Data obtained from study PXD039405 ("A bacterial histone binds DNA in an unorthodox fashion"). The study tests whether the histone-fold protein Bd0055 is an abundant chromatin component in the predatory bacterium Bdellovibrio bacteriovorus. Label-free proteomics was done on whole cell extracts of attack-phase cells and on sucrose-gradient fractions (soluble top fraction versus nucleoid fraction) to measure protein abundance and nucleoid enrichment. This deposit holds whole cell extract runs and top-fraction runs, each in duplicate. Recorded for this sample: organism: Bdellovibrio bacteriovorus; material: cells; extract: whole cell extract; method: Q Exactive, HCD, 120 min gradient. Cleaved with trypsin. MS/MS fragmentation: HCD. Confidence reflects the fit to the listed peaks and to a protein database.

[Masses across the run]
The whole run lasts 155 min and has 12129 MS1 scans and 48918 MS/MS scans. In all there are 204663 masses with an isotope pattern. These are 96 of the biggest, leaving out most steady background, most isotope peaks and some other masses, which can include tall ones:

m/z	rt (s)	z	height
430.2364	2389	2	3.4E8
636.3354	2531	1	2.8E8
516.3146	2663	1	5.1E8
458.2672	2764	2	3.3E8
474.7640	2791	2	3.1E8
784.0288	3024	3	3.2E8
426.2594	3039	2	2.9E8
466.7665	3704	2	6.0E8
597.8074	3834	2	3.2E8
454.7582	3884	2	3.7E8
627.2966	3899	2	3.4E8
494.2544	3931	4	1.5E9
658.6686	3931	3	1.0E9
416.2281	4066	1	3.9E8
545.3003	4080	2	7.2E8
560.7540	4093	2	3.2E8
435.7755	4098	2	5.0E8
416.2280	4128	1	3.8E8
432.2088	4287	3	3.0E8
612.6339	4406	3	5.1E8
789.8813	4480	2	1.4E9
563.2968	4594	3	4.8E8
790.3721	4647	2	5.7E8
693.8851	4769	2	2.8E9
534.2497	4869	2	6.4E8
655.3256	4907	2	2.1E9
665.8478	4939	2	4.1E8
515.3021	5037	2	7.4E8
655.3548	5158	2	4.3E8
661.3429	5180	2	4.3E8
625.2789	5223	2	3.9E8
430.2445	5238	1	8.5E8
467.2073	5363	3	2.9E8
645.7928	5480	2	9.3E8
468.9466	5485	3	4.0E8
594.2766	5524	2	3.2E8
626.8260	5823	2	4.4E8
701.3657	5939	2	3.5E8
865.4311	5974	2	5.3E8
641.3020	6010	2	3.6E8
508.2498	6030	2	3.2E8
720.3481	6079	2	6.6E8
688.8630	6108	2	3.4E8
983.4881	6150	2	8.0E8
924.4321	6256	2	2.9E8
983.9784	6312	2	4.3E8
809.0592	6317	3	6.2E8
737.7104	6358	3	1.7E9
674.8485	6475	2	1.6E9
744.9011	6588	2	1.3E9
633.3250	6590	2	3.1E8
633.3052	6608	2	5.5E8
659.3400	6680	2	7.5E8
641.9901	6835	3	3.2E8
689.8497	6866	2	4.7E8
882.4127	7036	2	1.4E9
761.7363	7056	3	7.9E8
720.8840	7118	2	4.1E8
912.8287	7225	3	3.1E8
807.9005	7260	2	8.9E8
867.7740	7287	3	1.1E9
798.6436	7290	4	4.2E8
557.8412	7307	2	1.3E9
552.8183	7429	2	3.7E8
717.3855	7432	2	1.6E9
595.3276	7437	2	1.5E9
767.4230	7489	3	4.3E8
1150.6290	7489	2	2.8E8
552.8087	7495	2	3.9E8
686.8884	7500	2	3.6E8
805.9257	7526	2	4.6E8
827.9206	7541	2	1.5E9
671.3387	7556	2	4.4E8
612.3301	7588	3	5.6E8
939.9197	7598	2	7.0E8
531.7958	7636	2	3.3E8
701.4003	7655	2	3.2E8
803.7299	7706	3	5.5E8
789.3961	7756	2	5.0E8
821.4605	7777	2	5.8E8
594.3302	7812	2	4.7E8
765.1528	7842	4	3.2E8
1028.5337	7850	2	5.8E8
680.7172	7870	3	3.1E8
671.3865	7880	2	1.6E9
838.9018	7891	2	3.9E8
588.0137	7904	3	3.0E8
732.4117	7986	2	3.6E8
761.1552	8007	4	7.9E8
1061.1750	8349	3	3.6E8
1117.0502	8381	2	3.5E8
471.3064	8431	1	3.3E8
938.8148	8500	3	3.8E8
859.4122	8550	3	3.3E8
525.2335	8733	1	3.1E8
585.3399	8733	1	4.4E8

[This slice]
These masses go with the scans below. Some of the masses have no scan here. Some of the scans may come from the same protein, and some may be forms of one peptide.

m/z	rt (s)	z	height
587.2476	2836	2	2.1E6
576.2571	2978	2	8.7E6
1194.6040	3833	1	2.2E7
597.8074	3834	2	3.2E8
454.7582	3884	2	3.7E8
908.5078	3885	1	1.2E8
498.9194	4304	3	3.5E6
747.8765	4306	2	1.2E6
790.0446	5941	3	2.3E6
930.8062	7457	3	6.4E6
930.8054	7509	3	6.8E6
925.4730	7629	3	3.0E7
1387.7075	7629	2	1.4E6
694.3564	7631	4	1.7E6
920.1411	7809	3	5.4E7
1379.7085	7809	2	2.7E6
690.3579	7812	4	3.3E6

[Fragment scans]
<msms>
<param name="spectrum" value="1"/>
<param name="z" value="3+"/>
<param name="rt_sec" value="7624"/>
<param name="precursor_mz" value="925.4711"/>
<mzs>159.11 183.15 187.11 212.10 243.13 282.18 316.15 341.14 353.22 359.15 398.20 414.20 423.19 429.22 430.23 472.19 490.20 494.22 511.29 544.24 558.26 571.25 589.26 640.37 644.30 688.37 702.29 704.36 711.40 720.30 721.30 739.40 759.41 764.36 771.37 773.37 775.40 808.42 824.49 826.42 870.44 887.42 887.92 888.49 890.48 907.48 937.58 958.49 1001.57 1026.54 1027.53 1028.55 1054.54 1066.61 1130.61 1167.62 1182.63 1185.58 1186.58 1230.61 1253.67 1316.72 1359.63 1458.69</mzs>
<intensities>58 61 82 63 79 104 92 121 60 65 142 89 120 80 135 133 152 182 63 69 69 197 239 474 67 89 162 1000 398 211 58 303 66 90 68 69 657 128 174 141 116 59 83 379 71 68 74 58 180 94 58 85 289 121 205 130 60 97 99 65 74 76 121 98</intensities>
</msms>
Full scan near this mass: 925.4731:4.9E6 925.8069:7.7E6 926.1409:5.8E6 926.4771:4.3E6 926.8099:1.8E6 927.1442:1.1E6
Assignment: AGTEMVMPGDKIEVSVELIAPIAM(ox)EK (0.99)
Fragment ions:
423.19 → y3
494.22 → y4
704.36 → y6
775.40 → y7
888.49 → y8
1001.57 → y9
1130.61 → y10
1316.72 → y12
359.15 → b4
490.20 → b5
589.26 → b6
720.30 → b7
1359.63 → b13
1458.69 → b14
773.37 → b15 2+
887.42 → b17 2+
430.23 → y4-CH4SO
640.37 → y6-CH4SO
711.40 → y7-CH4SO
824.49 → y8-CH4SO
1066.61 → y10-CH4SO
341.14 → b4-H2O
472.19 → b5-H2O
571.25 → b6-H2O
702.29 → b7-H2O
764.36 → b15-H2O 2+
159.11 → internal VS-CO
187.11 → internal VS
243.13 → internal IE
282.18 → internal IAP
316.15 → internal EVS
353.22 → internal APIA
398.20 → internal PGDK
429.22 → internal PIAM(ox)
511.29 → internal PGDKI
558.26 → internal PIAM(ox)E
887.92 → b17 2+ M+1

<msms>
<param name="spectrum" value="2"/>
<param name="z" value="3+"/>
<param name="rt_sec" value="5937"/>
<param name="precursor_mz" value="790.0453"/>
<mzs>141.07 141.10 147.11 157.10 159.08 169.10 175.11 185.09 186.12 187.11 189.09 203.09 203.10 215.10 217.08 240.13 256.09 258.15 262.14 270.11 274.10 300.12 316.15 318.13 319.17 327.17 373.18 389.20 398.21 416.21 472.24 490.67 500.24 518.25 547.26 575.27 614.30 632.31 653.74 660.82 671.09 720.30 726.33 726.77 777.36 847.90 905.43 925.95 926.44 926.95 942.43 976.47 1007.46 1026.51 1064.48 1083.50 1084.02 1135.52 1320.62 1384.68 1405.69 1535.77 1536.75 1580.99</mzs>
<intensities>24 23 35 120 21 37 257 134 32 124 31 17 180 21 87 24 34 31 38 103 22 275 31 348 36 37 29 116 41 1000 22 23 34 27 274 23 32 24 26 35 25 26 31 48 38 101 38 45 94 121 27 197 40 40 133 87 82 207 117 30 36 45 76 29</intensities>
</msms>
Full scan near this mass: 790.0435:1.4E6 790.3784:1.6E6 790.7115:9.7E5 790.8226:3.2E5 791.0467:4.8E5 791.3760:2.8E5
Assignment: TTDVTGVC(cam)TLK(cam)AGTEMVMPGDK (0.90)
Fragment ions:
147.11 → y1
262.14 → y2
319.17 → y3
416.21 → y4
547.26 → y5
777.36 → y7
1007.46 → y9
1064.48 → y10
1135.52 → y11
1320.62 → y12
660.82 → y12 2+
847.90 → y15 2+
925.95 → y17 2+
976.47 → y18 2+
1083.50 → y20 2+
203.10 → b2
318.13 → b3
518.25 → b5
575.27 → b6
398.21 → y4-H2O
185.09 → b2-H2O
300.12 → b3-H2O
500.24 → b5-H2O
175.11 → a2
141.07 → internal TG-H2O
157.10 → internal GV
159.08 → internal TG
189.09 → internal TD-CO
217.08 → internal TD
240.13 → internal VTG-H2O
258.15 → internal VTG
270.11 → internal PGD
316.15 → internal TDV
926.44 → y17 2+ M+1
926.95 → y17 2+ M+2

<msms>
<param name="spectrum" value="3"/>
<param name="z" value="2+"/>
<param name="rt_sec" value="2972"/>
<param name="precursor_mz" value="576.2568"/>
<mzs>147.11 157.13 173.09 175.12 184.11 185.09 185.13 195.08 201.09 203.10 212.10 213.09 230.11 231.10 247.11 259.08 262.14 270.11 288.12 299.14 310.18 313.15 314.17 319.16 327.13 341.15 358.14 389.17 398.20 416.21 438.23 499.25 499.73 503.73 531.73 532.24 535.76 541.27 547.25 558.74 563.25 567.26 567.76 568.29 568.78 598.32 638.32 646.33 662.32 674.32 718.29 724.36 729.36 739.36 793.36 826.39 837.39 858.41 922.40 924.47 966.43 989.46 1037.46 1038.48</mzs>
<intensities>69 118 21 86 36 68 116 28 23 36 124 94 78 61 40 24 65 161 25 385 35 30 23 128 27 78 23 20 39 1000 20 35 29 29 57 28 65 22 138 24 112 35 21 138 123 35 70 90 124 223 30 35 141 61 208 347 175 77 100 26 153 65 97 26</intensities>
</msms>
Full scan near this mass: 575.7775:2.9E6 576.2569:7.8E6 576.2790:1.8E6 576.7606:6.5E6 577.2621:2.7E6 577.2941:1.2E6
Against scan 2, this peptide measures about 1216.62 Da lighter. Recurring here: that scan's y1, y2, y3, y4 and y5.
Assignment: AGTEM(ox)VMPGDK (0.80); else AGTEMVM(ox)PGDK (0.20)
Fragment ions (first sequence):
147.11 → y1
262.14 → y2
319.16 → y3
416.21 → y4
547.25 → y5
646.33 → y6
793.36 → y7
922.40 → y8
230.11 → b3
398.20 → y4-H2O
729.36 → y7-CH4SO
858.41 → y8-CH4SO
531.73 → y10-H2O 2+
212.10 → b3-H2O
341.15 → b4-H2O
718.29 → b7-H2O
270.11 → internal PGD
288.12 → internal GTE

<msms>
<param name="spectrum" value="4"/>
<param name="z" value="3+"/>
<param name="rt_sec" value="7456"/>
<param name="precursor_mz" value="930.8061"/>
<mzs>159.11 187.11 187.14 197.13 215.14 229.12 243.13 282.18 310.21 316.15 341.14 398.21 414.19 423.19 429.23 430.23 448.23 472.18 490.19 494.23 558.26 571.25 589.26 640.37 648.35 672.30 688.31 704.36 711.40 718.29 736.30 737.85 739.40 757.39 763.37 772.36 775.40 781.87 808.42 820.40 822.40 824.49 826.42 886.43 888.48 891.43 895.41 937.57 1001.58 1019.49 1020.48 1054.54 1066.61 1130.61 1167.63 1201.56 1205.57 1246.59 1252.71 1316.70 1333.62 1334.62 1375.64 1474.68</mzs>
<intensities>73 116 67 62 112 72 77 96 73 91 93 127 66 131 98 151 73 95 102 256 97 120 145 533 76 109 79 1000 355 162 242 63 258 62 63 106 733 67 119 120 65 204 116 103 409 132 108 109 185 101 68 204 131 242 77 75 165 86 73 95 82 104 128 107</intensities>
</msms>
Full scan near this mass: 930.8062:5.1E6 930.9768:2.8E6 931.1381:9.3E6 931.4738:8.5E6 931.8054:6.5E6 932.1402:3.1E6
Relative to scan 1, this peptide measures about 16.01 Da heavier. Recurring here: scan 1's y3, y4, y6, y7, y8, y9, y10 and y12. Moved by the same mass, divided by the ion's charge: that scan's b7 to 736.30, b13 to 1375.64, b14 to 1474.68, b17 2+ to 895.41.
Assignment: AGTEMVM(ox)PGDKIEVSVELIAPIAM(ox)EK (0.99)
Fragment ions:
423.19 → y3
494.23 → y4
704.36 → y6
775.40 → y7
888.48 → y8
1001.58 → y9
1130.61 → y10
1316.70 → y12
490.19 → b5
589.26 → b6
736.30 → b7
1246.59 → b12
1375.64 → b13
688.31 → b13 2+
1474.68 → b14
737.85 → b14 2+
895.41 → b17 2+
430.23 → y4-CH4SO
640.37 → y6-CH4SO
711.40 → y7-CH4SO
757.39 → y7-H2O
824.49 → y8-CH4SO
937.57 → y9-CH4SO
1066.61 → y10-CH4SO
1252.71 → y12-CH4SO
341.14 → b4-H2O
472.18 → b5-H2O
571.25 → b6-H2O
672.30 → b7-CH4SO
718.29 → b7-H2O
772.36 → b15-H2O 2+
886.43 → b17-H2O 2+
159.11 → internal VS-CO
187.11 → internal VS
215.14 → internal IE-CO
229.12 → internal EV
243.13 → internal IE
282.18 → internal IAP
316.15 → internal EVS
398.21 → internal PGDK
558.26 → internal PIAM(ox)E

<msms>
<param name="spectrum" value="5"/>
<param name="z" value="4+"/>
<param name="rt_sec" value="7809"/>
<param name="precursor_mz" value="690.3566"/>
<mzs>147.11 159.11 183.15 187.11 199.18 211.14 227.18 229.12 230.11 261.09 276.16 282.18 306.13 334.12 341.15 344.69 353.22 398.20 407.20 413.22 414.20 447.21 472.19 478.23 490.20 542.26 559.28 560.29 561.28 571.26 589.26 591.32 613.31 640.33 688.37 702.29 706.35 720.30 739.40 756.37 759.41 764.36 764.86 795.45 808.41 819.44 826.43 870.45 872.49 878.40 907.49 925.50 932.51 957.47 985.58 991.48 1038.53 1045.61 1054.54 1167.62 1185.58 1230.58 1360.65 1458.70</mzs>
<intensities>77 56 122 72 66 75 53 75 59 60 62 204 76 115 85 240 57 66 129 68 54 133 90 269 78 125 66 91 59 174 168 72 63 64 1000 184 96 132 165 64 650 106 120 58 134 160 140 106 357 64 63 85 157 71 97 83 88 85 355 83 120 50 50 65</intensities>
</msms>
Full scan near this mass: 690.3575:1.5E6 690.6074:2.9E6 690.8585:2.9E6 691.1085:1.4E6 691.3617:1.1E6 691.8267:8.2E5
Relative to scan 1, the neutral mass is about 15.99 Da lighter. Recurring here: that scan's b5, b6, b7 and b14. Moved by the same mass: that scan's y3 to 407.20, y4 to 478.23, y6 to 688.37, y7 to 759.41, y8 to 872.49.
Assignment: AGTEMVMPGDKIEVSVELIAPIAMEK (0.99)
Fragment ions:
147.11 → y1
276.16 → y2
407.20 → y3
478.23 → y4
591.32 → y5
688.37 → y6
344.69 → y6 2+
759.41 → y7
872.49 → y8
985.58 → y9
230.11 → b3
490.20 → b5
589.26 → b6
720.30 → b7
1230.58 → b12
1458.70 → b14
341.15 → b4-H2O
472.19 → b5-H2O
571.26 → b6-H2O
702.29 → b7-H2O
764.36 → b15-H2O 2+
764.86 → b15-NH3 2+
878.40 → b17-H2O 2+
1167.62 → b23-H2O 2+
159.11 → internal VS-CO
183.15 → internal PI-CO
187.11 → internal VS
199.18 → internal LI-CO
211.14 → internal PI
227.18 → internal LI
229.12 → internal EV
261.09 → internal EM
282.18 → internal IAP
353.22 → internal APIA
398.20 → internal PGDK
413.22 → internal PIAM
542.26 → internal PIAME
640.33 → internal PGDKIE

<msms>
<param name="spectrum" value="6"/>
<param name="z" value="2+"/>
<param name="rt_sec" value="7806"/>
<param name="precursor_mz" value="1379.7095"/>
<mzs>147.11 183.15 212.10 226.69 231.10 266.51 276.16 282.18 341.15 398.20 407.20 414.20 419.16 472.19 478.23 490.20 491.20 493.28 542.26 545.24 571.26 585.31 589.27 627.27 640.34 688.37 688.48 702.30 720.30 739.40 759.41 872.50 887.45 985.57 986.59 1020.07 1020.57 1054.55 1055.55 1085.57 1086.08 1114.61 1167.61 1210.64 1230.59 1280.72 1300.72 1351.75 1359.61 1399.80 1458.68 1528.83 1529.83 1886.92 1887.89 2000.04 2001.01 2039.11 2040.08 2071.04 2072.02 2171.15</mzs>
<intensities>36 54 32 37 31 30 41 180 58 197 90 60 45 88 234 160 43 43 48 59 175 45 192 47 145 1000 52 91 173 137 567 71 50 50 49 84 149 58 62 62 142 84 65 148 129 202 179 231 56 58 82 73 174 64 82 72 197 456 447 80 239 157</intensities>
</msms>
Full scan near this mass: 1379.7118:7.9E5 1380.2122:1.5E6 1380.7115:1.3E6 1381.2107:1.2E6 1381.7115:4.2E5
Same neutral mass as scan 5, in a different charge state and at about the same time. Recurring here: that scan's y1, y2, y3, y4, y6, y7, y8 and y9.
Assignment: AGTEMVMPGDKIEVSVELIAPIAMEK (0.99)
Fragment ions:
147.11 → y1
276.16 → y2
407.20 → y3
478.23 → y4
688.37 → y6
759.41 → y7
872.50 → y8
985.57 → y9
1114.61 → y10
1300.72 → y12
1399.80 → y13
1528.83 → y14
2039.11 → y19
1020.07 → y19 2+
1085.57 → y20 2+
490.20 → b5
589.27 → b6
720.30 → b7
1230.59 → b12
1359.61 → b13
1458.68 → b14
1886.92 → b18
2000.04 → b19
2071.04 → b20
212.10 → b3-H2O
341.15 → b4-H2O
472.19 → b5-H2O
571.26 → b6-H2O
702.30 → b7-H2O
1167.61 → b23-H2O 2+
231.10 → internal TE
282.18 → internal IAP
398.20 → internal PGDK
419.16 → internal GTEM
491.20 → internal EMVM
542.26 → internal PIAME
1020.57 → y19 2+ M+1

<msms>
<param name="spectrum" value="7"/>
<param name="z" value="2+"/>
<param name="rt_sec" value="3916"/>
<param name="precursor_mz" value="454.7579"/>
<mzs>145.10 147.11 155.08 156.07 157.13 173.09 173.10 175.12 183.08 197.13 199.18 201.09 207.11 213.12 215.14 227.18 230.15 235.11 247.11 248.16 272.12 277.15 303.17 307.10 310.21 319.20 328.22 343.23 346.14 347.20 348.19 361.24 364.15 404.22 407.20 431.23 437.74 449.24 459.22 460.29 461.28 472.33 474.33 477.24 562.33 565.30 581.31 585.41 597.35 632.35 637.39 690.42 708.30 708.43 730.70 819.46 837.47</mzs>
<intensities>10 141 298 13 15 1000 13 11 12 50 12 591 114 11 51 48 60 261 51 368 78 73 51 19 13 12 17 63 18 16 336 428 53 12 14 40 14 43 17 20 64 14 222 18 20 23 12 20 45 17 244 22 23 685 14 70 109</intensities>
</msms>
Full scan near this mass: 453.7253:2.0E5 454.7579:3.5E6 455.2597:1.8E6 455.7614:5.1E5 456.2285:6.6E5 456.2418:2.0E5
Assignment: AEAYILTK (0.99)
Fragment ions:
147.11 → y1
248.16 → y2
361.24 → y3
474.33 → y4
637.39 → y5
319.20 → y5 2+
708.43 → y6
837.47 → y7
201.09 → b2
272.12 → b3
230.15 → y2-H2O
343.23 → y3-H2O
690.42 → y6-H2O
819.46 → y7-H2O
183.08 → b2-H2O
173.09 → a2
197.13 → internal LT-H2O
199.18 → internal IL-CO
207.11 → internal AY-CO
215.14 → internal LT
227.18 → internal IL
235.11 → internal AY
277.15 → internal YI
310.21 → internal ILT-H2O
328.22 → internal ILT
346.14 → internal EAY-H2O
348.19 → internal AYI
364.15 → internal EAY
461.28 → internal AYIL
477.24 → internal EAYI

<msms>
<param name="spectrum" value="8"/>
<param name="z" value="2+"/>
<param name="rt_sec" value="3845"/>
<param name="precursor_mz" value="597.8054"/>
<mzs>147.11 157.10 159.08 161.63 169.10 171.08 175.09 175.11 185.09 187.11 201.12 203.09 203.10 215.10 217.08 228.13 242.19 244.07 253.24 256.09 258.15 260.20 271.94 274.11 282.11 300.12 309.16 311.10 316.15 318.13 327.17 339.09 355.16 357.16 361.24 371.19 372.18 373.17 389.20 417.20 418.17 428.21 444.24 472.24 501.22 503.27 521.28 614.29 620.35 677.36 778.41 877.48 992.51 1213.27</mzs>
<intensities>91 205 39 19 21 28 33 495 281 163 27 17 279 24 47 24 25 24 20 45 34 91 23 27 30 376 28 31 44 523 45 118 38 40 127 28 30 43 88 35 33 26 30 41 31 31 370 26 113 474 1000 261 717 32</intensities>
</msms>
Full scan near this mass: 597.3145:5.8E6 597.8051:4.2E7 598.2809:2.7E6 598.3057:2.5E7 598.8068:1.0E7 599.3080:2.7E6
Relative to scan 2, this peptide measures about 1173.52 Da lighter. Shared peaks include that scan's b2, b3 and y1.
Assignment: TTDVTGVC(cam)TLK (0.99)
Fragment ions:
147.11 → y1
260.20 → y2
361.24 → y3
521.28 → y4
620.35 → y5
677.36 → y6
778.41 → y7
877.48 → y8
992.51 → y9
203.10 → b2
318.13 → b3
417.20 → b4
242.19 → y2-H2O
503.27 → y4-H2O
185.09 → b2-H2O
300.12 → b3-H2O
175.11 → a2
389.20 → a4
157.10 → internal GV
159.08 → internal TG
187.11 → internal DV-CO
201.12 → internal VT
215.10 → internal DV
217.08 → internal TD
258.15 → internal VTG
316.15 → internal TDV
373.17 → internal DVTG
418.17 → internal TGVC(cam)

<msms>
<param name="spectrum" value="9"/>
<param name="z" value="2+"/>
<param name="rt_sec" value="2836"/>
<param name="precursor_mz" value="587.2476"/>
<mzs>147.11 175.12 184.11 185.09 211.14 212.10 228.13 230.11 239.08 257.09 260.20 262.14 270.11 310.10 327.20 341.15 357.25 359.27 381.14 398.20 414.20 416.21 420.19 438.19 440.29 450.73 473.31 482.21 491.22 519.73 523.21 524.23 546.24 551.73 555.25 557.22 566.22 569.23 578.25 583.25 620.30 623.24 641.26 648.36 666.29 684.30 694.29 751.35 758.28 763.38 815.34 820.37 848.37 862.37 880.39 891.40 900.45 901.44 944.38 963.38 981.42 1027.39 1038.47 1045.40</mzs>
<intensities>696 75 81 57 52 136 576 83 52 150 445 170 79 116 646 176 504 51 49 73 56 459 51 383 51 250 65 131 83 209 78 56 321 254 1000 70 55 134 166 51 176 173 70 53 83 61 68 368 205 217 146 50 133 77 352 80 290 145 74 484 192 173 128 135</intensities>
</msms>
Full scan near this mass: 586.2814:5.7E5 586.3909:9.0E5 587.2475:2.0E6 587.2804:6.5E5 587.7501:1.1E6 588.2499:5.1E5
Compared with scan 2, the neutral mass is about 1194.63 Da lighter. Shared peaks include scan 2's y1, y2 and y4.
Assignment: AGTEM(ox)VMPGDK with a sodium ion in place of a proton (+21.982 Da); the site is not settled (0.60); else AGTEMVM(ox)PGDK + a sodium ion in place of a proton (+21.982 Da) (site open) (0.30)
Fragment ions (first sequence):
147.11 → y1
262.14 → y2
416.21 → y4
944.38 → y8
523.21 → y9 2+
551.73 → y10 2+
230.11 → b3
381.14 → b4
758.28 → b7
1027.39 → b10
398.20 → y4-H2O
880.39 → y8-CH4SO
491.22 → y9-CH4SO 2+
519.73 → y10-CH4SO 2+
212.10 → b3-H2O
694.29 → b7-CH4SO
963.38 → b10-CH4SO
555.25 → precursor-CH4SO 2+
578.25 → precursor-H2O 2+
270.11 → internal PGD
310.10 → internal GTE(na)

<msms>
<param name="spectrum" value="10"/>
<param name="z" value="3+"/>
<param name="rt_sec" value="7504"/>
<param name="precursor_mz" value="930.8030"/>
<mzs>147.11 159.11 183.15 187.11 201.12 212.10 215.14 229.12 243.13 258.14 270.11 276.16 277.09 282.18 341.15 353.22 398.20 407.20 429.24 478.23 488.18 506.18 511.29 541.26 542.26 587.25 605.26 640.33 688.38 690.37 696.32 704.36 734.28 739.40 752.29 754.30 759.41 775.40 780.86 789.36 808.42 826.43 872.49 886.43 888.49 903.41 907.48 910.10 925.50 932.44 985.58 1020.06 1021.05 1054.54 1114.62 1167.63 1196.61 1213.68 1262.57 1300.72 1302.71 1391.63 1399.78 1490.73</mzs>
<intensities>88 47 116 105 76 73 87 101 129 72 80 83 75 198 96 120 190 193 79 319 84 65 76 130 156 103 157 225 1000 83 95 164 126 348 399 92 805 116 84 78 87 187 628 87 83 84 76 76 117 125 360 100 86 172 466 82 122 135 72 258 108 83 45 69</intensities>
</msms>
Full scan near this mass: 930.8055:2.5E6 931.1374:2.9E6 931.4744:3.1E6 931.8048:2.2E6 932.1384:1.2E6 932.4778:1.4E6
Relative to scan 6, the neutral mass is about 31.98 Da heavier. Recurring here: scan 6's y6, y7, y8, y9, y10, y12, y13 and y19 2+. Shifted by that mass: scan 6's b7 to 752.29, b12 to 1262.57.
Assignment: AGTEM(ox)VM(ox)PGDKIEVSVELIAPIAMEK (0.99)
Fragment ions:
147.11 → y1
276.16 → y2
407.20 → y3
478.23 → y4
688.38 → y6
759.41 → y7
872.49 → y8
985.58 → y9
1114.62 → y10
1213.68 → y11
1300.72 → y12
1399.78 → y13
1020.06 → y19 2+
506.18 → b5
605.26 → b6
752.29 → b7
1262.57 → b12
1391.63 → b13
696.32 → b13 2+
789.36 → b15 2+
903.41 → b17 2+
258.14 → y2-H2O
212.10 → b3-H2O
341.15 → b4-H2O
488.18 → b5-H2O
541.26 → b6-CH4SO
587.25 → b6-H2O
734.28 → b7-H2O
780.86 → b15-NH3 2+
159.11 → internal VS-CO
187.11 → internal VS
201.12 → internal EV-CO
215.14 → internal IE-CO
229.12 → internal EV
243.13 → internal IE
270.11 → internal PGD
277.09 → internal EM(ox)
282.18 → internal IAP
353.22 → internal APIA
398.20 → internal PGDK
429.24 → internal IEVS
511.29 → internal PGDKI
640.33 → internal PGDKIE

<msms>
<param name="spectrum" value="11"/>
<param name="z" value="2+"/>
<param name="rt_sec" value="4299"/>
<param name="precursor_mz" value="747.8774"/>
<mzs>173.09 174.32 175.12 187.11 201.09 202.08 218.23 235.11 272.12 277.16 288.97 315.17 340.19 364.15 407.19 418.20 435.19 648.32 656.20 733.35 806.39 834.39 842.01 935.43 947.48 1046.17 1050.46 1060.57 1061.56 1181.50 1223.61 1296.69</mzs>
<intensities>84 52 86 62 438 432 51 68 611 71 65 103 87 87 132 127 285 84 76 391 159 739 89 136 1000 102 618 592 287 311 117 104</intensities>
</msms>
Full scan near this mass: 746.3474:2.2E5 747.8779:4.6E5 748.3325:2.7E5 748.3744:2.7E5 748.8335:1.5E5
Against scan 7, this peptide measures about 586.24 Da heavier. The peaks in common include that scan's b2 and b3. Shifted by that mass: that scan's y1 to 733.35 (y6 here), y2 to 834.39 (y7 here), y3 to 947.48 (y8 here), y4 to 1060.57 (y9 here), y5 to 1223.61 (y10 here).
Assignment: AEAYILTK(cm)EEGGR (0.75); else other (0.25)
Fragment ions:
175.12 → y1
418.20 → y4
733.35 → y6
834.39 → y7
947.48 → y8
1060.57 → y9
1223.61 → y10
201.09 → b2
272.12 → b3
435.19 → b4
173.09 → a2
407.19 → a4
235.11 → internal AY
277.16 → internal YI
364.15 → internal EAY

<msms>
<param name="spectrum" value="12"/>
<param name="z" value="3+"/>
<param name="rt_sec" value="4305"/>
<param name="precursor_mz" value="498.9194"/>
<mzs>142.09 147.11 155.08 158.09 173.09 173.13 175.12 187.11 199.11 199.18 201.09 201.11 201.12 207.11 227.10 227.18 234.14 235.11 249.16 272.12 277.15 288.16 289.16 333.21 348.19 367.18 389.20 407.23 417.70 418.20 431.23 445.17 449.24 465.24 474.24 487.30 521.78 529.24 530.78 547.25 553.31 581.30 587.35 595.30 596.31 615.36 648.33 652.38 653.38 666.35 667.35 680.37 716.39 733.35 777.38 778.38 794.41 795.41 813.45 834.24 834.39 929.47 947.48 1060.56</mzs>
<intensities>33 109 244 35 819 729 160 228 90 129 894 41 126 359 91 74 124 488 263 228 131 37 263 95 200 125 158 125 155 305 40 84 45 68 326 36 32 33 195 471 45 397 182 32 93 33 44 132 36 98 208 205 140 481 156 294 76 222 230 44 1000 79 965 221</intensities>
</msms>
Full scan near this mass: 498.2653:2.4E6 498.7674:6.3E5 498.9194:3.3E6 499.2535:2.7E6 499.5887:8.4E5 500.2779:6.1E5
Against scan 7, the neutral mass is about 586.24 Da heavier. Shared peaks include scan 7's b2 and b3. Shifted by that mass: scan 7's y1 to 733.35 (y6 here), y2 to 834.39 (y7 here), y3 to 947.48 (y8 here), y4 to 1060.56 (y9 here).
Assignment: AEAYILTK(cm)EEGGR (0.75); else other (0.25)
Fragment ions:
175.12 → y1
289.16 → y3
418.20 → y4
547.25 → y5
733.35 → y6
367.18 → y6 2+
834.39 → y7
417.70 → y7 2+
947.48 → y8
474.24 → y8 2+
1060.56 → y9
530.78 → y9 2+
201.09 → b2
272.12 → b3
158.09 → y1-NH3
529.24 → y5-H2O
929.47 → y8-H2O
465.24 → y8-H2O 2+
521.78 → y9-H2O 2+
173.09 → a2
199.18 → internal IL-CO
207.11 → internal AY-CO
227.18 → internal IL
235.11 → internal AY
249.16 → internal YI-CO
277.15 → internal YI
288.16 → internal TK(cm)
348.19 → internal AYI

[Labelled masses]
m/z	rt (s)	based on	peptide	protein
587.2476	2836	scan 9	AGTEM(ox)VMPGDK with a sodium ion in place of a proton (+21.982 Da); the site is not settled (site uncertain)	tuf
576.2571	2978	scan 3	AGTEM(ox)VMPGDK (site uncertain)	tuf
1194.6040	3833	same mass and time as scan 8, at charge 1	TTDVTGVC(cam)TLK	tuf
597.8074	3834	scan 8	TTDVTGVC(cam)TLK	tuf
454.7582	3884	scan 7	AEAYILTK	tuf
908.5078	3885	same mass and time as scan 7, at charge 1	AEAYILTK	tuf
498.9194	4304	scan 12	AEAYILTK(cm)EEGGR (uncertain)	tuf, if the peptide is right
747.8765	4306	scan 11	AEAYILTK(cm)EEGGR (uncertain)	tuf, if the peptide is right
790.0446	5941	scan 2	TTDVTGVC(cam)TLK(cam)AGTEMVMPGDK	tuf
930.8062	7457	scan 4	AGTEMVM(ox)PGDKIEVSVELIAPIAM(ox)EK	tuf
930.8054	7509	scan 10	AGTEM(ox)VM(ox)PGDKIEVSVELIAPIAMEK	tuf
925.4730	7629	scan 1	AGTEMVMPGDKIEVSVELIAPIAM(ox)EK	tuf
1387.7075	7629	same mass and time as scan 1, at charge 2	AGTEMVMPGDKIEVSVELIAPIAM(ox)EK	tuf
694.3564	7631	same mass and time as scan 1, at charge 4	AGTEMVMPGDKIEVSVELIAPIAM(ox)EK	tuf
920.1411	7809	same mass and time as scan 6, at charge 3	AGTEMVMPGDKIEVSVELIAPIAMEK	tuf
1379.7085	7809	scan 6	AGTEMVMPGDKIEVSVELIAPIAMEK	tuf
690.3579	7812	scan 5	AGTEMVMPGDKIEVSVELIAPIAMEK	tuf

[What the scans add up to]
- Scans 1, 2, 3, 4, 5, 6, 7, 8, 9 and 10: 5 peptides of Elongation factor Tu (tuf, Q6MJ00). These scans cover residues 309-316 and 337-373 of its 396 residues. Scans 11 and 12 may belong here too.